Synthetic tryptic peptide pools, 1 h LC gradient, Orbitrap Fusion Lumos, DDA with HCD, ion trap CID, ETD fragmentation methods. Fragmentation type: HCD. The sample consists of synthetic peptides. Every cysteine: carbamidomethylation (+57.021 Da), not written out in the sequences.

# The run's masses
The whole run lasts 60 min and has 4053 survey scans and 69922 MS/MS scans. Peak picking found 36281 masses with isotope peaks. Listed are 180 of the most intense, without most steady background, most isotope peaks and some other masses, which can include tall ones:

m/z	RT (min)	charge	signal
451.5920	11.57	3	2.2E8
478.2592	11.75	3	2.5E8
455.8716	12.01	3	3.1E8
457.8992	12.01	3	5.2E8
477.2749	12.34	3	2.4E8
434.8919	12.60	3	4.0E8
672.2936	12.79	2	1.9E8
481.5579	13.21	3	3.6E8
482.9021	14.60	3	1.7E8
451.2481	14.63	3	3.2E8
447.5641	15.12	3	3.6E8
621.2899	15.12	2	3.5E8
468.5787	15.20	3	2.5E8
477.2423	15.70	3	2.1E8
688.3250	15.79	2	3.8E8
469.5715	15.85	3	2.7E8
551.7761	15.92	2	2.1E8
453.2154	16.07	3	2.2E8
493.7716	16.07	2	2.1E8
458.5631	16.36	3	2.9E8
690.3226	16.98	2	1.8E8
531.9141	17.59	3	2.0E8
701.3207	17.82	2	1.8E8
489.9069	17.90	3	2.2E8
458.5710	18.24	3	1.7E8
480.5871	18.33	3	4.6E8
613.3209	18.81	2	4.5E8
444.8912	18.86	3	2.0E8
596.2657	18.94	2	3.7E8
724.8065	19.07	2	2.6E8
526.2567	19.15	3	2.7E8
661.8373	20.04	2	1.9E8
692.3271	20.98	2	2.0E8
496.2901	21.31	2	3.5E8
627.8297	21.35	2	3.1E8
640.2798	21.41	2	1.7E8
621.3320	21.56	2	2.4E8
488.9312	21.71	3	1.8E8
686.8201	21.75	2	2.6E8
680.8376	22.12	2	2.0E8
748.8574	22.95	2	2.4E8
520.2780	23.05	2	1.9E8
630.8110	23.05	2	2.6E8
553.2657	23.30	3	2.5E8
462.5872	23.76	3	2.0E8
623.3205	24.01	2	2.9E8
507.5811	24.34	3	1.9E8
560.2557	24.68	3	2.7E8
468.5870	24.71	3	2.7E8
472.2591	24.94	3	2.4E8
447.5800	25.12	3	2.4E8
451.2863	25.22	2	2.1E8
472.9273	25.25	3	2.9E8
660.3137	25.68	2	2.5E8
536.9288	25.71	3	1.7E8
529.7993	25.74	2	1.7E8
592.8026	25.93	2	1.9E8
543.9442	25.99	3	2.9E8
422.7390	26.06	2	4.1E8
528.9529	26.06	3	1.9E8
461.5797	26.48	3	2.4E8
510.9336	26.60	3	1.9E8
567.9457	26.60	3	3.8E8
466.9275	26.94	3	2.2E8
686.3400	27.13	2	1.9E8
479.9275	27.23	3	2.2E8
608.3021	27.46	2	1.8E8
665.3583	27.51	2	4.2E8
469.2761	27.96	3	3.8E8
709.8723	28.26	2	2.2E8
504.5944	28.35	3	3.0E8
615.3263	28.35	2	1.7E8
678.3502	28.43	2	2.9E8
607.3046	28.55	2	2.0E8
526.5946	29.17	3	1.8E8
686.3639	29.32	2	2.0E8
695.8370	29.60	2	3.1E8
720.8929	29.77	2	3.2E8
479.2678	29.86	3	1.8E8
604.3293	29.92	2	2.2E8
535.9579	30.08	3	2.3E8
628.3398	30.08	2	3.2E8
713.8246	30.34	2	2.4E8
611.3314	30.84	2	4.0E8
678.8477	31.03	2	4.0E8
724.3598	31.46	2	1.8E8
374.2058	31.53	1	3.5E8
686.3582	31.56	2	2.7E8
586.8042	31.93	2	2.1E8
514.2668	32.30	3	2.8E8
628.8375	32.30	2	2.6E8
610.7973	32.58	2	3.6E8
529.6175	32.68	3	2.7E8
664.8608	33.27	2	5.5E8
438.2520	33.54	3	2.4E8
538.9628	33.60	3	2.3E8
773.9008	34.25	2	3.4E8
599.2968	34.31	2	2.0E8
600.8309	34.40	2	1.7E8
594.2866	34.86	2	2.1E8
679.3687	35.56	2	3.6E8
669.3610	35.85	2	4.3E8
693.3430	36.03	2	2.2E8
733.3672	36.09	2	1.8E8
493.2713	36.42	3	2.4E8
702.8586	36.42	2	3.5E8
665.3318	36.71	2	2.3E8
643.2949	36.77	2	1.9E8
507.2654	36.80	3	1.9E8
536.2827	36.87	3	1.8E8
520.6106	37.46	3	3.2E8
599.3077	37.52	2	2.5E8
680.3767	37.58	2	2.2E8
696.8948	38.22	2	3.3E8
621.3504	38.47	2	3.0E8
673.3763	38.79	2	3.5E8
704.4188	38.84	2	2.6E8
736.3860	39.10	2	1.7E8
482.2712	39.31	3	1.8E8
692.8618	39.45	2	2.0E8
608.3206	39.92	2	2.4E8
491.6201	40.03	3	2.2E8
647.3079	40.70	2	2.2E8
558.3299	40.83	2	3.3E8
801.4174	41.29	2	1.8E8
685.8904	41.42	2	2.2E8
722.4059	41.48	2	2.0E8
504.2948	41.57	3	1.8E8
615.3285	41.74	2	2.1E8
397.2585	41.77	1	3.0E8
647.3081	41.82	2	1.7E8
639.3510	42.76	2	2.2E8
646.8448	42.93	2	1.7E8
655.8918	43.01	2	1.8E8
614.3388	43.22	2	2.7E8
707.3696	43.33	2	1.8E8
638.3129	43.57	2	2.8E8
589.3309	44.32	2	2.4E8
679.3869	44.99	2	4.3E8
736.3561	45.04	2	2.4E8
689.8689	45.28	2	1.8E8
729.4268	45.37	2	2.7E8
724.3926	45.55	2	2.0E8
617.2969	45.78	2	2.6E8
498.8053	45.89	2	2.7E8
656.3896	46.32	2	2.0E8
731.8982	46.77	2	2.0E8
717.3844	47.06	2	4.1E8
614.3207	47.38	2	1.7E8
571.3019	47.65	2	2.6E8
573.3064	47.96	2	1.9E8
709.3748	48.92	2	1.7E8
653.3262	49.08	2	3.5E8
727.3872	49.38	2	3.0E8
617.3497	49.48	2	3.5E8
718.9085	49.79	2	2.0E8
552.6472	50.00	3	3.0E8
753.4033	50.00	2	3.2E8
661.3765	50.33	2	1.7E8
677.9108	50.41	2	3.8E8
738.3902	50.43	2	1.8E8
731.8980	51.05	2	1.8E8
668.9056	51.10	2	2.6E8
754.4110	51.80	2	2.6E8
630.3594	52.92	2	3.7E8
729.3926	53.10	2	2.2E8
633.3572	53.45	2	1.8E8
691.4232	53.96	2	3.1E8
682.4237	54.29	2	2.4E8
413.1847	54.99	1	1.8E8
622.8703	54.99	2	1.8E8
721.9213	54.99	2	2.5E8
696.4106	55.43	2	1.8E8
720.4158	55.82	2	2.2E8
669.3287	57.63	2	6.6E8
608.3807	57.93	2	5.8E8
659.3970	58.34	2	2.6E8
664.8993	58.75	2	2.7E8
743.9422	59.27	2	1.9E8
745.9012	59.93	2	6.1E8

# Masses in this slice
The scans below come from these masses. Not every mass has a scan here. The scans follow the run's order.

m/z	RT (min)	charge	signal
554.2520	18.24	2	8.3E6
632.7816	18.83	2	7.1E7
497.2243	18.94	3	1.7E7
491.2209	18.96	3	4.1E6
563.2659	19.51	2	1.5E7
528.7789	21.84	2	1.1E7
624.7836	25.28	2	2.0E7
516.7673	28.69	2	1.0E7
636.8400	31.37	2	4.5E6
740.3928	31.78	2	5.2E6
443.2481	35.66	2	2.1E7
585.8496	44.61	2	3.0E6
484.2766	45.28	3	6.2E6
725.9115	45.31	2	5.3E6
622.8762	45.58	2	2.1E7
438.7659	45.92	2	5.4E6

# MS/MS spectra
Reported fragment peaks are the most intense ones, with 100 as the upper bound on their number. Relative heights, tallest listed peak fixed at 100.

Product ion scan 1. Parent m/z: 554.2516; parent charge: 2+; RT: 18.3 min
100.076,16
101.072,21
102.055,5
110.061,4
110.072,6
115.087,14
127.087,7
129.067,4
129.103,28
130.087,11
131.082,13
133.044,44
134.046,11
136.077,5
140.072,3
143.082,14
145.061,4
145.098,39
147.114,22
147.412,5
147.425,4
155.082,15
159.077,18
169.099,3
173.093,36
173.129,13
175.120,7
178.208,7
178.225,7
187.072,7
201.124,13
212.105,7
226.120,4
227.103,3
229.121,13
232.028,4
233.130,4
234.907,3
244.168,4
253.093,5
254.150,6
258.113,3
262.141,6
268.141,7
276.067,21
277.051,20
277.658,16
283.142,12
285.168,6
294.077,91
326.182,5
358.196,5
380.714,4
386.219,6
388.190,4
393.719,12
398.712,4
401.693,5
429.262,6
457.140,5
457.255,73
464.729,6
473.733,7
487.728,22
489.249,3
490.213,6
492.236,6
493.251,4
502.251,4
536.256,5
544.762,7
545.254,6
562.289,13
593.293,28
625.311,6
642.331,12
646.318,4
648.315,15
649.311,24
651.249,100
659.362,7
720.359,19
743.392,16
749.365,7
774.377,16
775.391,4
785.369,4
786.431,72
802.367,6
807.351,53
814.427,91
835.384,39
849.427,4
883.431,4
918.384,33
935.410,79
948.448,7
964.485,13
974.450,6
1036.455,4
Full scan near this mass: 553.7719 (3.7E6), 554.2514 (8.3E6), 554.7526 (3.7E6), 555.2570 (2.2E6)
Fragment annotation:
m/z 134.046: y1
m/z 294.077: y2
m/z 457.140: y3
m/z 651.249: y5
m/z 807.351: y6
m/z 935.410: y7
m/z 1036.455: y8
m/z 173.093: b2
m/z 457.255: b4
m/z 277.658: b5^2
m/z 326.182: b6^2
m/z 814.427: b7
m/z 974.450: b8
m/z 487.728: b8^2
m/z 276.067: y2-H2O
m/z 918.384: y7-NH3
m/z 155.082: b2-H2O
m/z 283.142: b3-H2O
m/z 398.712: b7-H2O^2
m/z 145.098: a2
m/z 429.262: a4
m/z 786.431: a7
m/z 285.168: internal QR
m/z 386.219: internal TQR
m/z 101.072: imm. Q
m/z 133.044: imm. C(cam)
m/z 136.077: imm. Y
Top candidate: ATQRPPYCD (confidence 0.99)

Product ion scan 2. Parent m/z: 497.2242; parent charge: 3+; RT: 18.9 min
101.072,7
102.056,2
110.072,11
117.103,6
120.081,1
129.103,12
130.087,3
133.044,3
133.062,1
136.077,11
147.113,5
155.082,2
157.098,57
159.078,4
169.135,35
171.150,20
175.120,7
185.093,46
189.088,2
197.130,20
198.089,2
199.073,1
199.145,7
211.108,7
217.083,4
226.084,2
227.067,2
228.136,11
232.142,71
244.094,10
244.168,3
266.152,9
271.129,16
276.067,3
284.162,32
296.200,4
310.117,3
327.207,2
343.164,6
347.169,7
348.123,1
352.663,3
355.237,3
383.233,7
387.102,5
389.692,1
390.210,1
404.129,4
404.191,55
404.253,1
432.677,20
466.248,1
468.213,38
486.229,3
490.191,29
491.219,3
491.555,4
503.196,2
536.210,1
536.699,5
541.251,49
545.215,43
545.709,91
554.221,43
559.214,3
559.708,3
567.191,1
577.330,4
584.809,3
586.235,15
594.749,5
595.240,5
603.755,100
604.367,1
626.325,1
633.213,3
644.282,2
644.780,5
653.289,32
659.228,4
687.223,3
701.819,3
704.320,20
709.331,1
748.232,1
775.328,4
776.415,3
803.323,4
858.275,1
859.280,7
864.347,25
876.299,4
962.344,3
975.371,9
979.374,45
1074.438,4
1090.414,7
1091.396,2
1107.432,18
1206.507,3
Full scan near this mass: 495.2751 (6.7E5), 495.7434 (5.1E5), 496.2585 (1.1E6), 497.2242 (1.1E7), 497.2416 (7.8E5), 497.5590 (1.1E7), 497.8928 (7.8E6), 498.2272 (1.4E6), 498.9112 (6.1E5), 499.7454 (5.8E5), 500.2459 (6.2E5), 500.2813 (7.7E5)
Fragment annotation:
m/z 175.120: y1
m/z 232.142: y2
m/z 347.169: y3
m/z 404.191: y4
m/z 541.251: y5
m/z 271.129: y5^2
m/z 704.320: y6
m/z 352.663: y6^2
m/z 864.347: y7
m/z 432.677: y7^2
m/z 979.374: y8
m/z 490.191: y8^2
m/z 1107.432: y9
m/z 554.221: y9^2
m/z 1206.507: y10
m/z 603.755: y10^2
m/z 653.289: y11^2
m/z 701.819: y12^2
m/z 468.213: y12^3
m/z 185.093: b2
m/z 284.162: b3
m/z 383.233: b4
m/z 626.325: b6
m/z 962.344: y8-NH3
m/z 1090.414: y9-NH3
m/z 545.215: y9-H2O^2
m/z 545.709: y9-NH3^2
m/z 594.749: y10-H2O^2
m/z 595.240: y10-NH3^2
m/z 644.282: y11-H2O^2
m/z 644.780: y11-NH3^2
m/z 266.152: b3-H2O
m/z 157.098: a2
m/z 355.237: a4
m/z 491.219: parent-H2O^3
m/z 169.135: internal PV-CO
m/z 171.150: internal VV-CO
m/z 197.130: internal PV
m/z 199.145: internal VV
m/z 228.136: internal VQ
m/z 244.094: internal QD
m/z 276.067: internal DC
m/z 296.200: internal PVV
m/z 310.117: internal HGD
m/z 327.207: internal VVQ
m/z 343.164: internal VQD
m/z 404.129: internal QDC
m/z 503.196: internal VQDC
m/z 567.191: internal QDCY
m/z 101.072: imm. Q
m/z 110.072: imm. H
m/z 133.044: imm. C(cam)
m/z 136.077: imm. Y
m/z 491.555: parent-H2O^3 iso1
Top candidate: SPVVQDCYHGDGR (confidence 0.99)

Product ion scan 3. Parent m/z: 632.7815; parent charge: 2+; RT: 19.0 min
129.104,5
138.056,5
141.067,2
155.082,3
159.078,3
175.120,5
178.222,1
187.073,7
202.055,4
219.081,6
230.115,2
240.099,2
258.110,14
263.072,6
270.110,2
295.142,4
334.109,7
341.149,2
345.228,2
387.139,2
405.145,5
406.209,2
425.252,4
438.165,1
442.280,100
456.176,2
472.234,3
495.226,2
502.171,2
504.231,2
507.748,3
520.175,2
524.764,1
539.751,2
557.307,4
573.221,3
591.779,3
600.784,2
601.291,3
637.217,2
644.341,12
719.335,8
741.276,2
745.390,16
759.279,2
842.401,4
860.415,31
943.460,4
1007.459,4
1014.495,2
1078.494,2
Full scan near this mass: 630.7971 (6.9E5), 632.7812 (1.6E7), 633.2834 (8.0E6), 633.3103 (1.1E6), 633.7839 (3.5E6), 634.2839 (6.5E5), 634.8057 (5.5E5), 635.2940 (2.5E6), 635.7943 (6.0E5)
Fragment annotation:
m/z 442.280: y4
m/z 557.307: y5
m/z 644.341: y6
m/z 745.390: y7
m/z 860.415: y8
m/z 1007.459: y9
m/z 504.231: y9^2
m/z 1078.494: y10
m/z 539.751: y10^2
m/z 187.073: b2
m/z 258.110: b3
m/z 405.145: b4
m/z 520.175: b5
m/z 425.252: y4-NH3
m/z 842.401: y8-H2O
m/z 943.460: y9-CH4SO
m/z 472.234: y9-CH4SO^2
m/z 495.226: y9-H2O^2
m/z 1014.495: y10-CH4SO
m/z 507.748: y10-CH4SO^2
m/z 240.099: b3-H2O
m/z 341.149: b4-CH4SO
m/z 387.139: b4-H2O
m/z 456.176: b5-CH4SO
m/z 759.279: b8-CH4SO
m/z 159.078: a2
m/z 230.115: a3
m/z 600.784: parent-CH4SO^2
m/z 155.082: internal PG
m/z 219.081: internal AM(ox)
m/z 263.072: internal M(ox)D
m/z 334.109: internal DAM(ox)
m/z 601.291: parent-CH4SO^2 iso1
Top candidate: ADAM(ox)DTSDRPGL (confidence 0.75); alternatively ADAM(ox)DTSDPRGL (confidence 0.25)
The peaks leave doubt about the order of one residue pair.

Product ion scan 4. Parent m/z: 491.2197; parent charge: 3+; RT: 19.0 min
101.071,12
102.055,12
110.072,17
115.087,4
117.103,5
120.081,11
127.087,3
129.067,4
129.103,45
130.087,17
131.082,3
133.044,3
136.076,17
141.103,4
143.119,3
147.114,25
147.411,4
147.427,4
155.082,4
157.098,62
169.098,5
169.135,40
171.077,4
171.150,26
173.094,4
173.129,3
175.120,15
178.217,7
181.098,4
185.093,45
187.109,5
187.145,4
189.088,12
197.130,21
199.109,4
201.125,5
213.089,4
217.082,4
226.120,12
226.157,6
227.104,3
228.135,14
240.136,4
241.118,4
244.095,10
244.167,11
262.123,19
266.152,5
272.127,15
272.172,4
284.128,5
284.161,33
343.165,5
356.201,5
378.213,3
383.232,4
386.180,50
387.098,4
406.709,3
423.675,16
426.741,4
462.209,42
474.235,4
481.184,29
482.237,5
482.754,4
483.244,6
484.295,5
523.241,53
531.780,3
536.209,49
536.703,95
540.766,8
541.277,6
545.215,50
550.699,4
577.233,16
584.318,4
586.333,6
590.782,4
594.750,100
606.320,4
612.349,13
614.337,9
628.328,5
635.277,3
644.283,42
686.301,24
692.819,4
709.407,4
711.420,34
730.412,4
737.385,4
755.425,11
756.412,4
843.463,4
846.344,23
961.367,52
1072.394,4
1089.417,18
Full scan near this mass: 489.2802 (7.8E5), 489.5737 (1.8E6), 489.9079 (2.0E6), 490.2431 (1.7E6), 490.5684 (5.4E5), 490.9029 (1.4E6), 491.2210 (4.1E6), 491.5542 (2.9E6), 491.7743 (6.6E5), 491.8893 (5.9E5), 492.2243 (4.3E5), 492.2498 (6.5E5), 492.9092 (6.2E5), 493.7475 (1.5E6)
Relative to scan 2, the neutral mass is about 18.01 Da lighter. Shared peaks include scan 2's b2, b3, b4 and y1. Moved by the same mass, divided by the ion's charge: that scan's y4 to 386.180, y5 to 523.241, y5^2 to 262.123, y6 to 686.301, y7 to 846.344.
Fragment annotation:
m/z 175.120: y1
m/z 386.180: y4
m/z 523.241: y5
m/z 262.123: y5^2
m/z 686.301: y6
m/z 846.344: y7
m/z 423.675: y7^2
m/z 961.367: y8
m/z 481.184: y8^2
m/z 1089.417: y9
m/z 545.215: y9^2
m/z 594.750: y10^2
m/z 644.283: y11^2
m/z 692.819: y12^2
m/z 462.209: y12^3
m/z 185.093: b2
m/z 284.161: b3
m/z 383.232: b4
m/z 1072.394: y9-NH3
m/z 536.209: y9-H2O^2
m/z 536.703: y9-NH3^2
m/z 635.277: y11-H2O^2
m/z 266.152: b3-H2O
m/z 157.098: a2
m/z 169.135: internal PV-CO
m/z 197.130: internal PV
m/z 228.135: internal VQ
m/z 244.095: internal QD
m/z 343.165: internal VQD
m/z 101.071: imm. Q
m/z 110.072: imm. H
m/z 133.044: imm. C(cam)
m/z 136.076: imm. Y
Top candidate: SPVVQDCYHGD(-h2o)GR (confidence 0.85)

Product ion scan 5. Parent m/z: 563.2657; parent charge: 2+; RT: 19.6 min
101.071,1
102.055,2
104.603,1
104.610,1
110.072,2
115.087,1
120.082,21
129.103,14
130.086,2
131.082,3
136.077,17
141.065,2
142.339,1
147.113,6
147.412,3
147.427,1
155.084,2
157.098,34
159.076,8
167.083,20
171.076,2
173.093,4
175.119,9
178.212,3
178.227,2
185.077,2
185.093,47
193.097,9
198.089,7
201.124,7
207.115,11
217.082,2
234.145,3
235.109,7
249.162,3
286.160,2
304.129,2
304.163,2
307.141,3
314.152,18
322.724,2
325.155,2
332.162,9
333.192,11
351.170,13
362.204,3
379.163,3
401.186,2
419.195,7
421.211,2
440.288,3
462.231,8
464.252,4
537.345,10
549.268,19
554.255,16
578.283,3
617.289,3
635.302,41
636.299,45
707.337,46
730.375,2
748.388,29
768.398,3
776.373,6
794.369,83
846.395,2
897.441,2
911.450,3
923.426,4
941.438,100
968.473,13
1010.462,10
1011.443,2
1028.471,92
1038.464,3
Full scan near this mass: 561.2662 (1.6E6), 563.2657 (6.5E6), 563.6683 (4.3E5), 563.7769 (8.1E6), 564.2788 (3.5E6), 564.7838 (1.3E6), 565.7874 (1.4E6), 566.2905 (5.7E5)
Fragment annotation:
m/z 175.119: y1
m/z 333.192: y3
m/z 462.231: y4
m/z 549.268: y5
m/z 636.299: y6
m/z 707.337: y7
m/z 794.369: y8
m/z 941.438: y9
m/z 1028.471: y10
m/z 185.093: b2
m/z 332.162: b3
m/z 419.195: b4
m/z 923.426: y9-H2O
m/z 1010.462: y10-H2O
m/z 1011.443: y10-NH3
m/z 167.083: b2-H2O
m/z 314.152: b3-H2O
m/z 401.186: b4-H2O
m/z 157.098: a2
m/z 554.255: parent-H2O^2
m/z 131.082: internal SA-CO
m/z 141.065: internal SA-H2O
m/z 159.076: internal SA
m/z 207.115: internal SF-CO
m/z 217.082: internal SE
m/z 235.109: internal SF
m/z 102.055: imm. E
m/z 120.082: imm. F
Top candidate: PSFSASSEGTR (confidence 0.99)

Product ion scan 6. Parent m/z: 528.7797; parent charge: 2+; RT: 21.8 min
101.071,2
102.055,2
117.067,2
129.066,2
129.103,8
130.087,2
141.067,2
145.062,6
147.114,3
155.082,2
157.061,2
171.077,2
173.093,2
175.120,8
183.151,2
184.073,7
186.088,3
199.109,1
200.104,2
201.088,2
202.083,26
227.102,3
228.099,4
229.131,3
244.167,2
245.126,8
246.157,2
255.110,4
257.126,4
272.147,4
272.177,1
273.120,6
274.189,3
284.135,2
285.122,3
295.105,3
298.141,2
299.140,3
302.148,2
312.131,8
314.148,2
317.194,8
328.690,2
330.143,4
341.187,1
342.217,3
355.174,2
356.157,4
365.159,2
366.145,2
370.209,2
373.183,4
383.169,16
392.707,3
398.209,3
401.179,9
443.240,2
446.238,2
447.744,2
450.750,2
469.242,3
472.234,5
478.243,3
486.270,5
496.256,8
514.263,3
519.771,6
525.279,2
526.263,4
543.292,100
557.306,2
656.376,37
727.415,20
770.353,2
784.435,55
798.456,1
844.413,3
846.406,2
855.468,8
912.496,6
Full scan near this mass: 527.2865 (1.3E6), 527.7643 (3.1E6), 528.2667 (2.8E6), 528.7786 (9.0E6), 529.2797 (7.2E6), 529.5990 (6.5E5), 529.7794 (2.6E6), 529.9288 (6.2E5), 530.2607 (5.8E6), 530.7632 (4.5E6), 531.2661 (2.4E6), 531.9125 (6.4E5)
Fragment annotation:
m/z 175.120: y1
m/z 246.157: y2
m/z 317.194: y3
m/z 446.238: y4
m/z 543.292: y5
m/z 656.376: y6
m/z 328.690: y6^2
m/z 727.415: y7
m/z 784.435: y8
m/z 855.468: y9
m/z 912.496: y10
m/z 145.062: b2
m/z 202.083: b3
m/z 273.120: b4
m/z 330.143: b5
m/z 401.179: b6
m/z 514.263: b7
m/z 229.131: y2-NH3
m/z 525.279: y5-H2O
m/z 526.263: y5-NH3
m/z 447.744: y10-H2O^2
m/z 184.073: b3-H2O
m/z 255.110: b4-H2O
m/z 312.131: b5-H2O
m/z 383.169: b6-H2O
m/z 496.256: b7-H2O
m/z 117.067: a2
m/z 245.126: a4
m/z 302.148: a5
m/z 373.183: a6
m/z 486.270: a7
m/z 519.771: parent-H2O^2
m/z 101.071: internal GA-CO
m/z 129.066: internal GA
m/z 173.093: internal EA-CO
m/z 186.088: internal GGA
m/z 199.109: internal PE-CO
m/z 200.104: internal AGA
m/z 201.088: internal EA
m/z 227.102: internal PE
m/z 257.126: internal GAGA
m/z 298.141: internal PEA
m/z 102.055: imm. E
Top candidate: SGGAGALPEAAR (confidence 0.99)

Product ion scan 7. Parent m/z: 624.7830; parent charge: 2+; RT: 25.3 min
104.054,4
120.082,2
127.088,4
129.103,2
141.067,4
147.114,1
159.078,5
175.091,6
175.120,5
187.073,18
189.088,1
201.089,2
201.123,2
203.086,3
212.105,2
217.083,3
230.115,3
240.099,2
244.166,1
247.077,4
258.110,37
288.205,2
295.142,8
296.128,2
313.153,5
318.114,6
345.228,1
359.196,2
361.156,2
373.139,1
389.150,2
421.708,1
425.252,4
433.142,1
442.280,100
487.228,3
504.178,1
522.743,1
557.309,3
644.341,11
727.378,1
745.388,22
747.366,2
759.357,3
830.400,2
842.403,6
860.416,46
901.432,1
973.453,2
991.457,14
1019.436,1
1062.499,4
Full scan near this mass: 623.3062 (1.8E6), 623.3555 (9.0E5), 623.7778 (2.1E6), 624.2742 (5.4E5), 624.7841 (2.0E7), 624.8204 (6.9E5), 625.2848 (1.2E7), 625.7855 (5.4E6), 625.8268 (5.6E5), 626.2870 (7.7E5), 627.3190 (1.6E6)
Fragment annotation:
m/z 442.280: y4
m/z 557.309: y5
m/z 644.341: y6
m/z 745.388: y7
m/z 860.416: y8
m/z 991.457: y9
m/z 1062.499: y10
m/z 187.073: b2
m/z 258.110: b3
m/z 389.150: b4
m/z 504.178: b5
m/z 425.252: y4-NH3
m/z 727.378: y7-H2O
m/z 842.403: y8-H2O
m/z 421.708: y8-H2O^2
m/z 973.453: y9-H2O
m/z 487.228: y9-H2O^2
m/z 522.743: y10-H2O^2
m/z 240.099: b3-H2O
m/z 159.078: a2
m/z 230.115: a3
m/z 361.156: a4
m/z 175.091: internal AM-CO
m/z 189.088: internal TS
m/z 203.086: internal AM
m/z 217.083: internal DT
m/z 247.077: internal MD
m/z 318.114: internal DAM
m/z 433.142: internal DAMD
m/z 104.054: imm. M
Top candidate: ADAMDTSDRPGL (confidence 0.90); alternatively ADAMDTSDPRGL (confidence 0.10)
The peaks leave doubt about the order of one residue pair.

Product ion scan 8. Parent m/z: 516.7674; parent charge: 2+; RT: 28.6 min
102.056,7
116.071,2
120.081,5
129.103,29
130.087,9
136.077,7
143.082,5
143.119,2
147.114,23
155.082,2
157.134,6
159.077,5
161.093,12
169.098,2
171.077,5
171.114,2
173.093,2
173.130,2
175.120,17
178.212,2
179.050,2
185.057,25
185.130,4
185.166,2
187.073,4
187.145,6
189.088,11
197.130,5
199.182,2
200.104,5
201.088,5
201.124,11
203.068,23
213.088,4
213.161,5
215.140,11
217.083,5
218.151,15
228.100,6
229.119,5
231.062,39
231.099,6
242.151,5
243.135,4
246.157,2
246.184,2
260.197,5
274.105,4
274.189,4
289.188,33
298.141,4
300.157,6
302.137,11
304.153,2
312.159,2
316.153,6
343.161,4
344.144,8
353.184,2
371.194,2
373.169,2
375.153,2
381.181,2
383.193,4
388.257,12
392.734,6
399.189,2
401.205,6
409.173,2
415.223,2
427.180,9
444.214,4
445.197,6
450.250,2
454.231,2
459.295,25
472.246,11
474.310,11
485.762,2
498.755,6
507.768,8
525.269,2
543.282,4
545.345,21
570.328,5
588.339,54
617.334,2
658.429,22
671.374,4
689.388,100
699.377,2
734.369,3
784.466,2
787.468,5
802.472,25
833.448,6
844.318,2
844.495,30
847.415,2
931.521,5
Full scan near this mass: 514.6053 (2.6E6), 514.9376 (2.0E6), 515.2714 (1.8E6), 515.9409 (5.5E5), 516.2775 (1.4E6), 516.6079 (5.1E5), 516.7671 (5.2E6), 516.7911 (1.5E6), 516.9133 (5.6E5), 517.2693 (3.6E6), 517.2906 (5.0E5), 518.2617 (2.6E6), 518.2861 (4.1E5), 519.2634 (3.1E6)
Fragment annotation:
m/z 147.114: y1
m/z 218.151: y2
m/z 289.188: y3
m/z 388.257: y4
m/z 459.295: y5
m/z 588.339: y6
m/z 689.388: y7
m/z 802.472: y8
m/z 231.062: b2
m/z 344.144: b3
m/z 445.197: b4
m/z 129.103: y1-H2O
m/z 130.087: y1-NH3
m/z 201.124: y2-NH3
m/z 570.328: y6-H2O
m/z 671.374: y7-H2O
m/z 784.466: y8-H2O
m/z 392.734: y8-H2O^2
m/z 450.250: y9-H2O^2
m/z 203.068: a2
m/z 316.153: a3
m/z 143.082: internal AA
m/z 143.119: internal AV-CO
m/z 171.114: internal AV
m/z 173.093: internal EA-CO
m/z 187.145: internal LT-CO
m/z 197.130: internal LT-H2O
m/z 201.088: internal EA
m/z 213.088: internal TE-H2O
m/z 215.140: internal LT
m/z 229.119: internal DL
m/z 231.099: internal TE
m/z 242.151: internal AVA
m/z 300.157: internal EAV
m/z 302.137: internal TEA
m/z 371.194: internal EAVA
m/z 401.205: internal TEAV
m/z 415.223: internal LTEA
m/z 102.056: imm. E
Top candidate: DDLTEAVAAK (confidence 0.99)

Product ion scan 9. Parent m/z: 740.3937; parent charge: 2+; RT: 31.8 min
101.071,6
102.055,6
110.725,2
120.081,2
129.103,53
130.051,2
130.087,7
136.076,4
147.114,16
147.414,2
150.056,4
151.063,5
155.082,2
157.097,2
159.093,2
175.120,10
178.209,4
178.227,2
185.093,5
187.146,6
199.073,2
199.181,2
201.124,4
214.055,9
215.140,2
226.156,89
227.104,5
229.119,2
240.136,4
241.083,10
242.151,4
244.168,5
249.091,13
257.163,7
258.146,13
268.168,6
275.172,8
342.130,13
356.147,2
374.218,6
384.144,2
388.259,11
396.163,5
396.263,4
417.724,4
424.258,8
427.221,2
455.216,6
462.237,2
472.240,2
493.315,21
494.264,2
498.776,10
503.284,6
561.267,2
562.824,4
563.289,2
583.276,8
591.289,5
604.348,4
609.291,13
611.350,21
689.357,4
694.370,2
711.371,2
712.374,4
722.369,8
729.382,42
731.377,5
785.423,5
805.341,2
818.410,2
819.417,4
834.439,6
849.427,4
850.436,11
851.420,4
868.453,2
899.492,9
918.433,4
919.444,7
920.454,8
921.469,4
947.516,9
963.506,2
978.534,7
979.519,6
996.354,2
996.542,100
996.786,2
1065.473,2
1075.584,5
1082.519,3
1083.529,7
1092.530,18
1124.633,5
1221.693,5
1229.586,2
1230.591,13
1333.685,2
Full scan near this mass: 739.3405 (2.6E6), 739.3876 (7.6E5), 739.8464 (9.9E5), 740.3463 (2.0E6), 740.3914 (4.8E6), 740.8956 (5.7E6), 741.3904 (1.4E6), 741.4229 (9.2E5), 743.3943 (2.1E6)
Fragment annotation:
m/z 147.114: y1
m/z 275.172: y2
m/z 388.259: y3
m/z 503.284: y4
m/z 729.382: y6
m/z 899.492: y8
m/z 996.542: y9
m/z 498.776: y9^2
m/z 1124.633: y10
m/z 562.824: y10^2
m/z 1221.693: y11
m/z 611.350: y11^2
m/z 130.051: b1
m/z 356.147: b3
m/z 1092.530: b10
m/z 1333.685: b12
m/z 129.103: y1-H2O
m/z 130.087: y1-NH3
m/z 257.163: y2-H2O
m/z 258.146: y2-NH3
m/z 711.371: y6-H2O
m/z 978.534: y9-H2O
m/z 979.519: y9-NH3
m/z 241.083: b2-H2O
m/z 563.289: b5-H2O
m/z 102.055: a1
m/z 268.168: internal PGL
m/z 342.130: internal PED
m/z 396.263: internal KPGL
m/z 455.216: internal LPED
m/z 493.315: internal PKPGL
m/z 494.264: internal PGLPE
m/z 583.276: internal PEDLQ
m/z 609.291: internal PGLPED
m/z 101.071: imm. Q
Top candidate: (ac)-SEPKPGLPEDLQK (confidence 0.90)

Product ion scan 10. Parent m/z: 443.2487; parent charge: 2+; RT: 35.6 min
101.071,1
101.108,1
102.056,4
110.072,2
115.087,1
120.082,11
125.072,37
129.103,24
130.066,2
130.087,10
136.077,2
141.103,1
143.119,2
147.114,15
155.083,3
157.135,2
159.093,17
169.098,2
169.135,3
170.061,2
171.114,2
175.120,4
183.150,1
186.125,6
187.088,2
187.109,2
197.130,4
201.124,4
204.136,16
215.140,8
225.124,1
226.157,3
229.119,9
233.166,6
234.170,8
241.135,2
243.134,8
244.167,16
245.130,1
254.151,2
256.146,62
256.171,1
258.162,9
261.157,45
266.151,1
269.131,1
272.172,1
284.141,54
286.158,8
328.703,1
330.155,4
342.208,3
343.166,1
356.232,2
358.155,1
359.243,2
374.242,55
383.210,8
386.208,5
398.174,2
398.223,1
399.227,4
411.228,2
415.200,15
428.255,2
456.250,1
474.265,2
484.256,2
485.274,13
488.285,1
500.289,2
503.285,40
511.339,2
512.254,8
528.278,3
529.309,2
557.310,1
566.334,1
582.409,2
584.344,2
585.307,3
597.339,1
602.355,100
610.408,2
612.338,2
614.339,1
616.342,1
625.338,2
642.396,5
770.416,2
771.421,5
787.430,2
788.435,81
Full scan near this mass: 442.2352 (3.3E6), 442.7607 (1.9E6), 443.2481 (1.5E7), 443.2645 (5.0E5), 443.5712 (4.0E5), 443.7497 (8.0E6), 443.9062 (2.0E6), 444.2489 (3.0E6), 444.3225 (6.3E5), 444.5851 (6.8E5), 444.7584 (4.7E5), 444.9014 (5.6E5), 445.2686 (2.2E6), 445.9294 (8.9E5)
Fragment annotation:
m/z 147.114: y1
m/z 204.136: y2
m/z 261.157: y3
m/z 374.242: y4
m/z 503.285: y5
m/z 602.355: y6
m/z 788.435: y7
m/z 284.141: b2
m/z 383.210: b3
m/z 512.254: b4
m/z 625.338: b5
m/z 129.103: y1-H2O
m/z 130.087: y1-NH3
m/z 186.125: y2-H2O
m/z 187.109: y2-NH3
m/z 356.232: y4-H2O
m/z 485.274: y5-H2O
m/z 584.344: y6-H2O
m/z 386.208: y7-NH3^2
m/z 256.146: a2
m/z 484.256: a4
m/z 597.339: a5
m/z 143.119: internal LG-CO
m/z 171.114: internal LG
m/z 201.124: internal VE-CO
m/z 215.140: internal EL-CO
m/z 225.124: internal EL-H2O
m/z 229.119: internal VE
m/z 243.134: internal EL
m/z 258.162: internal WV-CO
m/z 286.158: internal WV
m/z 342.208: internal VEL
m/z 399.227: internal VELG
m/z 415.200: internal WVE
m/z 528.278: internal WVEL
m/z 101.108: imm. K
m/z 102.056: imm. E
m/z 159.093: imm. W
Top candidate: PWVELGGK (confidence 0.99)

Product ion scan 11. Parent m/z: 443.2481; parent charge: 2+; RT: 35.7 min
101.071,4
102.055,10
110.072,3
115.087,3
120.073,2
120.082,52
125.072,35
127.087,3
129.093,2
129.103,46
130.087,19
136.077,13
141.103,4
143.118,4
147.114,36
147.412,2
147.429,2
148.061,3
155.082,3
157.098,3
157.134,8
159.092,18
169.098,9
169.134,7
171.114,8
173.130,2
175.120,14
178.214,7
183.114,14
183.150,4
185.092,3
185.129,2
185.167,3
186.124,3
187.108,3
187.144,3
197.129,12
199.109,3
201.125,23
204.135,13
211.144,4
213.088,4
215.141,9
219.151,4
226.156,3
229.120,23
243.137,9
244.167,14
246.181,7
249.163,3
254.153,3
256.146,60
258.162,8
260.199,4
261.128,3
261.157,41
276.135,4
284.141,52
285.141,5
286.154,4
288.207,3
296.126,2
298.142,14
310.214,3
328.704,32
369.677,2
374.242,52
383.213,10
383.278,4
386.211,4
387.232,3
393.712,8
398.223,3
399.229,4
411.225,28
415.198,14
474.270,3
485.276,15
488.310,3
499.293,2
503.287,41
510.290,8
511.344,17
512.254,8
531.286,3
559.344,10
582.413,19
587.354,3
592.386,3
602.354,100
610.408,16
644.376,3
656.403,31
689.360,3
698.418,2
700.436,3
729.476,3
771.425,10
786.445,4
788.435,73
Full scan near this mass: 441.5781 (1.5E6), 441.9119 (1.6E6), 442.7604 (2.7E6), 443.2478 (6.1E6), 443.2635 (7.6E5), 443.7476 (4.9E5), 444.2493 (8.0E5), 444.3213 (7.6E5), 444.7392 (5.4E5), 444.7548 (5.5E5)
The same precursor as scan 10 and at about the same time. Recurring here: scan 10's b4, y1, y2, y3, y4, y5, y6 and y7.
Fragment annotation:
m/z 147.114: y1
m/z 204.135: y2
m/z 261.157: y3
m/z 374.242: y4
m/z 503.287: y5
m/z 602.354: y6
m/z 788.435: y7
m/z 284.141: b2
m/z 383.213: b3
m/z 512.254: b4
m/z 129.103: y1-H2O
m/z 130.087: y1-NH3
m/z 186.124: y2-H2O
m/z 187.108: y2-NH3
m/z 485.276: y5-H2O
m/z 386.211: y7-NH3^2
m/z 256.146: a2
m/z 143.118: internal LG-CO
m/z 171.114: internal LG
m/z 201.125: internal VE-CO
m/z 215.141: internal EL-CO
m/z 229.120: internal VE
m/z 243.137: internal EL
m/z 258.162: internal WV-CO
m/z 286.154: internal WV
m/z 399.229: internal VELG
m/z 415.198: internal WVE
m/z 102.055: imm. E
m/z 159.092: imm. W
m/z 285.141: b2 iso1
Top candidate: PWVELGGK (confidence 0.99)

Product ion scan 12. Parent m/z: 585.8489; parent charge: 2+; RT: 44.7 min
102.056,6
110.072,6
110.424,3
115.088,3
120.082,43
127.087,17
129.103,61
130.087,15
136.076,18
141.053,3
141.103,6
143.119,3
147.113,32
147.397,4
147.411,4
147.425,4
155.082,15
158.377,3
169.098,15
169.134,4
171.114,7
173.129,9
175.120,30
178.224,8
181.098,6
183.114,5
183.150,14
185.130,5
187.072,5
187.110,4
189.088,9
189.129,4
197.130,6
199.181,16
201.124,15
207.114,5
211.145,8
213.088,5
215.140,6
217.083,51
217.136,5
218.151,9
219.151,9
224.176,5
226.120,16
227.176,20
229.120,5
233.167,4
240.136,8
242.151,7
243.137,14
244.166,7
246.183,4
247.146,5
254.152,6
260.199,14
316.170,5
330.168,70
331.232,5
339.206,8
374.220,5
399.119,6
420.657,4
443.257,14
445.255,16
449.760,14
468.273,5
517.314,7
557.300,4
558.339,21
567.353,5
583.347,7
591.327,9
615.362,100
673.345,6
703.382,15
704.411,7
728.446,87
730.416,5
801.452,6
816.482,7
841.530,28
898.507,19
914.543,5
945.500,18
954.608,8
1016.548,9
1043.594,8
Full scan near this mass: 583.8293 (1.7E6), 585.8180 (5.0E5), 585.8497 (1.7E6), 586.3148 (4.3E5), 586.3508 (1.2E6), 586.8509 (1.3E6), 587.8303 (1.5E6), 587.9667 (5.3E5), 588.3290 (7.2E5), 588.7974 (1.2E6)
Fragment annotation:
m/z 175.120: y1
m/z 374.220: y3
m/z 445.255: y4
m/z 558.339: y5
m/z 615.362: y6
m/z 728.446: y7
m/z 841.530: y8
m/z 954.608: y9
m/z 217.083: b2
m/z 330.168: b3
m/z 443.257: b4
m/z 189.088: a2
m/z 242.151: internal GLA
m/z 102.056: imm. E
Top candidate: SELLLGLAAQR (confidence 0.99)

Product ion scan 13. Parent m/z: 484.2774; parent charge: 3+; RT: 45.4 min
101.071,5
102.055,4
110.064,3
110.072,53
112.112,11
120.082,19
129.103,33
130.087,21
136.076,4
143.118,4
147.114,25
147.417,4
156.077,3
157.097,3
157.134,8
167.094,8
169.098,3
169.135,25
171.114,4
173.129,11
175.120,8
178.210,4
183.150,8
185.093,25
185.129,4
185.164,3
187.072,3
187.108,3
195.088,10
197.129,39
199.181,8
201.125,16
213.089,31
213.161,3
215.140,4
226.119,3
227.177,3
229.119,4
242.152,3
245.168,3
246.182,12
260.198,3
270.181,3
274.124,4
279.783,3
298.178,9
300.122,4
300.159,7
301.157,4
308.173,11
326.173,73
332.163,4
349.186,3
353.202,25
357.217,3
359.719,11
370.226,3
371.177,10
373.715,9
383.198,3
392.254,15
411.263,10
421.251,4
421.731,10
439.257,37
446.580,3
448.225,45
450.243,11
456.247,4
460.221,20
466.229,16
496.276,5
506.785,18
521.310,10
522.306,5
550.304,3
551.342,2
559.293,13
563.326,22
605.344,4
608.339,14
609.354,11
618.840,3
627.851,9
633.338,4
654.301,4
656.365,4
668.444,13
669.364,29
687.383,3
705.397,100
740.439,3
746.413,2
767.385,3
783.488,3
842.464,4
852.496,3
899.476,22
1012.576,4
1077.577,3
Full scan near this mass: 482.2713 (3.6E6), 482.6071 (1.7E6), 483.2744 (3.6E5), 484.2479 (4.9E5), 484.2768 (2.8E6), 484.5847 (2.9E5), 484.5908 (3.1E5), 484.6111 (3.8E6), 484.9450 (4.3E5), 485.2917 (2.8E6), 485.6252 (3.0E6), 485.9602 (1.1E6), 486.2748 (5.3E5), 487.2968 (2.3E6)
Fragment annotation:
m/z 147.114: y1
m/z 246.182: y2
m/z 521.310: y4
m/z 608.339: y5
m/z 705.397: y6
m/z 353.202: y6^2
m/z 421.731: y7^2
m/z 899.476: y8
m/z 450.243: y8^2
m/z 506.785: y9^2
m/z 563.326: y10^2
m/z 627.851: y11^2
m/z 656.365: y12^2
m/z 197.129: b2
m/z 326.173: b3
m/z 439.257: b4
m/z 373.715: b7^2
m/z 1077.577: b10
m/z 129.103: y1-H2O
m/z 130.087: y1-NH3
m/z 357.217: y3-NH3
m/z 687.383: y6-H2O
m/z 618.840: y11-H2O^2
m/z 421.251: b4-H2O
m/z 112.112: a1
m/z 169.135: a2
m/z 298.178: a3
m/z 411.263: a4
m/z 143.118: internal LG-CO
m/z 157.097: internal PS-CO
m/z 167.094: internal GH-CO
m/z 171.114: internal LG
m/z 185.093: internal PS
m/z 187.072: internal GE
m/z 195.088: internal GH
m/z 199.181: internal LL-CO
m/z 227.177: internal LL
m/z 300.159: internal GEL
m/z 308.173: internal LGH
m/z 332.163: internal PSF
m/z 460.221: internal PSFQ
m/z 559.293: internal PSFQV
m/z 101.071: imm. Q
m/z 102.055: imm. E
m/z 110.072: imm. H
m/z 120.082: imm. F
m/z 522.306: y4 iso1
Top candidate: (+26)-LGELLGHPSFQVK (confidence 0.85)

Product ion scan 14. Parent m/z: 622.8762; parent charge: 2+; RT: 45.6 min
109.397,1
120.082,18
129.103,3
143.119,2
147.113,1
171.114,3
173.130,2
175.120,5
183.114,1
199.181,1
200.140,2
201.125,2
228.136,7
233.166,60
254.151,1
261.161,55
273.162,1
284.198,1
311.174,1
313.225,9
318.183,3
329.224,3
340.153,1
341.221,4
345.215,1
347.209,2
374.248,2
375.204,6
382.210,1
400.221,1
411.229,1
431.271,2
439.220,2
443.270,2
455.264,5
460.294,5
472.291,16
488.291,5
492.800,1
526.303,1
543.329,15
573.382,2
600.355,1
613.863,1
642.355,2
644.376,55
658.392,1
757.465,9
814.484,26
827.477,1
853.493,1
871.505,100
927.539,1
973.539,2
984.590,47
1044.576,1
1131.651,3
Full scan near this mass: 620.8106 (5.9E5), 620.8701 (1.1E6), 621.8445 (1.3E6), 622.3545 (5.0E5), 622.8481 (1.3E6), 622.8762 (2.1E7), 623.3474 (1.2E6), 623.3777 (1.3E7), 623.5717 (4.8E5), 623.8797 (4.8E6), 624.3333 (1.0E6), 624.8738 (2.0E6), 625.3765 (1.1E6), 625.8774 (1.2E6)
Fragment annotation:
m/z 175.120: y1
m/z 472.291: y4
m/z 543.329: y5
m/z 644.376: y6
m/z 757.465: y7
m/z 814.484: y8
m/z 871.505: y9
m/z 984.590: y10
m/z 492.800: y10^2
m/z 1131.651: y11
m/z 261.161: b2
m/z 374.248: b3
m/z 431.271: b4
m/z 488.291: b5
m/z 455.264: y4-NH3
m/z 526.303: y5-NH3
m/z 853.493: y9-H2O
m/z 233.166: a2
m/z 460.294: a5
m/z 143.119: internal IG-CO
m/z 171.114: internal IG
m/z 173.130: internal TV-CO
m/z 183.114: internal TV-H2O
m/z 201.125: internal TV
m/z 228.136: internal IGG
m/z 318.183: internal FIG
m/z 341.221: internal IGGI
m/z 375.204: internal FIGG
m/z 120.082: imm. F
Top candidate: LFIGGITAPTVR (confidence 0.99)

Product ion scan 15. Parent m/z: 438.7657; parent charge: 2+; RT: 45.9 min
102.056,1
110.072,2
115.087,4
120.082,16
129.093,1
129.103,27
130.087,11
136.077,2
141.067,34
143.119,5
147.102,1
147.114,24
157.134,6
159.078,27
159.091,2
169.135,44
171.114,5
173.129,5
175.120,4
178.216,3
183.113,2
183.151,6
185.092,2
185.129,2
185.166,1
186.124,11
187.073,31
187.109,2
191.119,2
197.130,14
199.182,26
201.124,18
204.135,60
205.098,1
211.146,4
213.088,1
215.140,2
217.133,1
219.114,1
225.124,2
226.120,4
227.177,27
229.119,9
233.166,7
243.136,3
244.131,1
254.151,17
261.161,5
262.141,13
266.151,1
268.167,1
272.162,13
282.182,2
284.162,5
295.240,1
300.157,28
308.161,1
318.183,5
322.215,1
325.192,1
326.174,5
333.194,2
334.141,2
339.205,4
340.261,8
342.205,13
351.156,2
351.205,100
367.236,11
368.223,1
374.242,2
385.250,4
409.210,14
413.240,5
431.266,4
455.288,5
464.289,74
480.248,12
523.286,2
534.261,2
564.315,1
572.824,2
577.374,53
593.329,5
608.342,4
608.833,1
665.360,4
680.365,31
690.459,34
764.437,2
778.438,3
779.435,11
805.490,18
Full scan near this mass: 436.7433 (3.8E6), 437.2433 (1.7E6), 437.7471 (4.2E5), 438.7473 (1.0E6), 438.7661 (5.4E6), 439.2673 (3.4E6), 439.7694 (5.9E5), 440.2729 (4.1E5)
Fragment annotation:
m/z 147.114: y1
m/z 204.135: y2
m/z 351.205: y3
m/z 464.289: y4
m/z 577.374: y5
m/z 690.459: y6
m/z 805.490: y7
m/z 187.073: b2
m/z 300.157: b3
m/z 413.240: b4
m/z 129.103: y1-H2O
m/z 130.087: y1-NH3
m/z 186.124: y2-H2O
m/z 187.109: y2-NH3
m/z 333.194: y3-H2O
m/z 159.078: a2
m/z 272.162: a3
m/z 385.250: a4
m/z 199.182: internal LL-CO
m/z 201.124: internal DL-CO
m/z 205.098: internal FG
m/z 227.177: internal LL
m/z 229.119: internal DL
m/z 233.166: internal IF-CO
m/z 261.161: internal IF
m/z 318.183: internal IFG
m/z 340.261: internal LLI
m/z 342.205: internal DLL
m/z 374.242: internal LIF
m/z 431.266: internal LIFG
m/z 455.288: internal DLLI
m/z 120.082: imm. F
Top candidate: ADLLIFGK (confidence 0.99)

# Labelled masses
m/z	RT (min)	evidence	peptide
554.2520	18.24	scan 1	ATQRPPYCD
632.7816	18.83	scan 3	ADAM(ox)DTSDRPGL (uncertain)
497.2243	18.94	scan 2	SPVVQDCYHGDGR
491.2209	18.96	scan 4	SPVVQDCYHGD(-h2o)GR
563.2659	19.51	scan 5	PSFSASSEGTR
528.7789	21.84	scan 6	SGGAGALPEAAR
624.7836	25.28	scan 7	ADAMDTSDRPGL
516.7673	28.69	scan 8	DDLTEAVAAK
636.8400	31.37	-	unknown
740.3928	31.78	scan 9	(ac)-SEPKPGLPEDLQK
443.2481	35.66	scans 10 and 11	PWVELGGK
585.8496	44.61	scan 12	SELLLGLAAQR
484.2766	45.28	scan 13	(+26)-LGELLGHPSFQVK
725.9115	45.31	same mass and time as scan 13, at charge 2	(+26)-LGELLGHPSFQVK
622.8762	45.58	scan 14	LFIGGITAPTVR
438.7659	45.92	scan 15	ADLLIFGK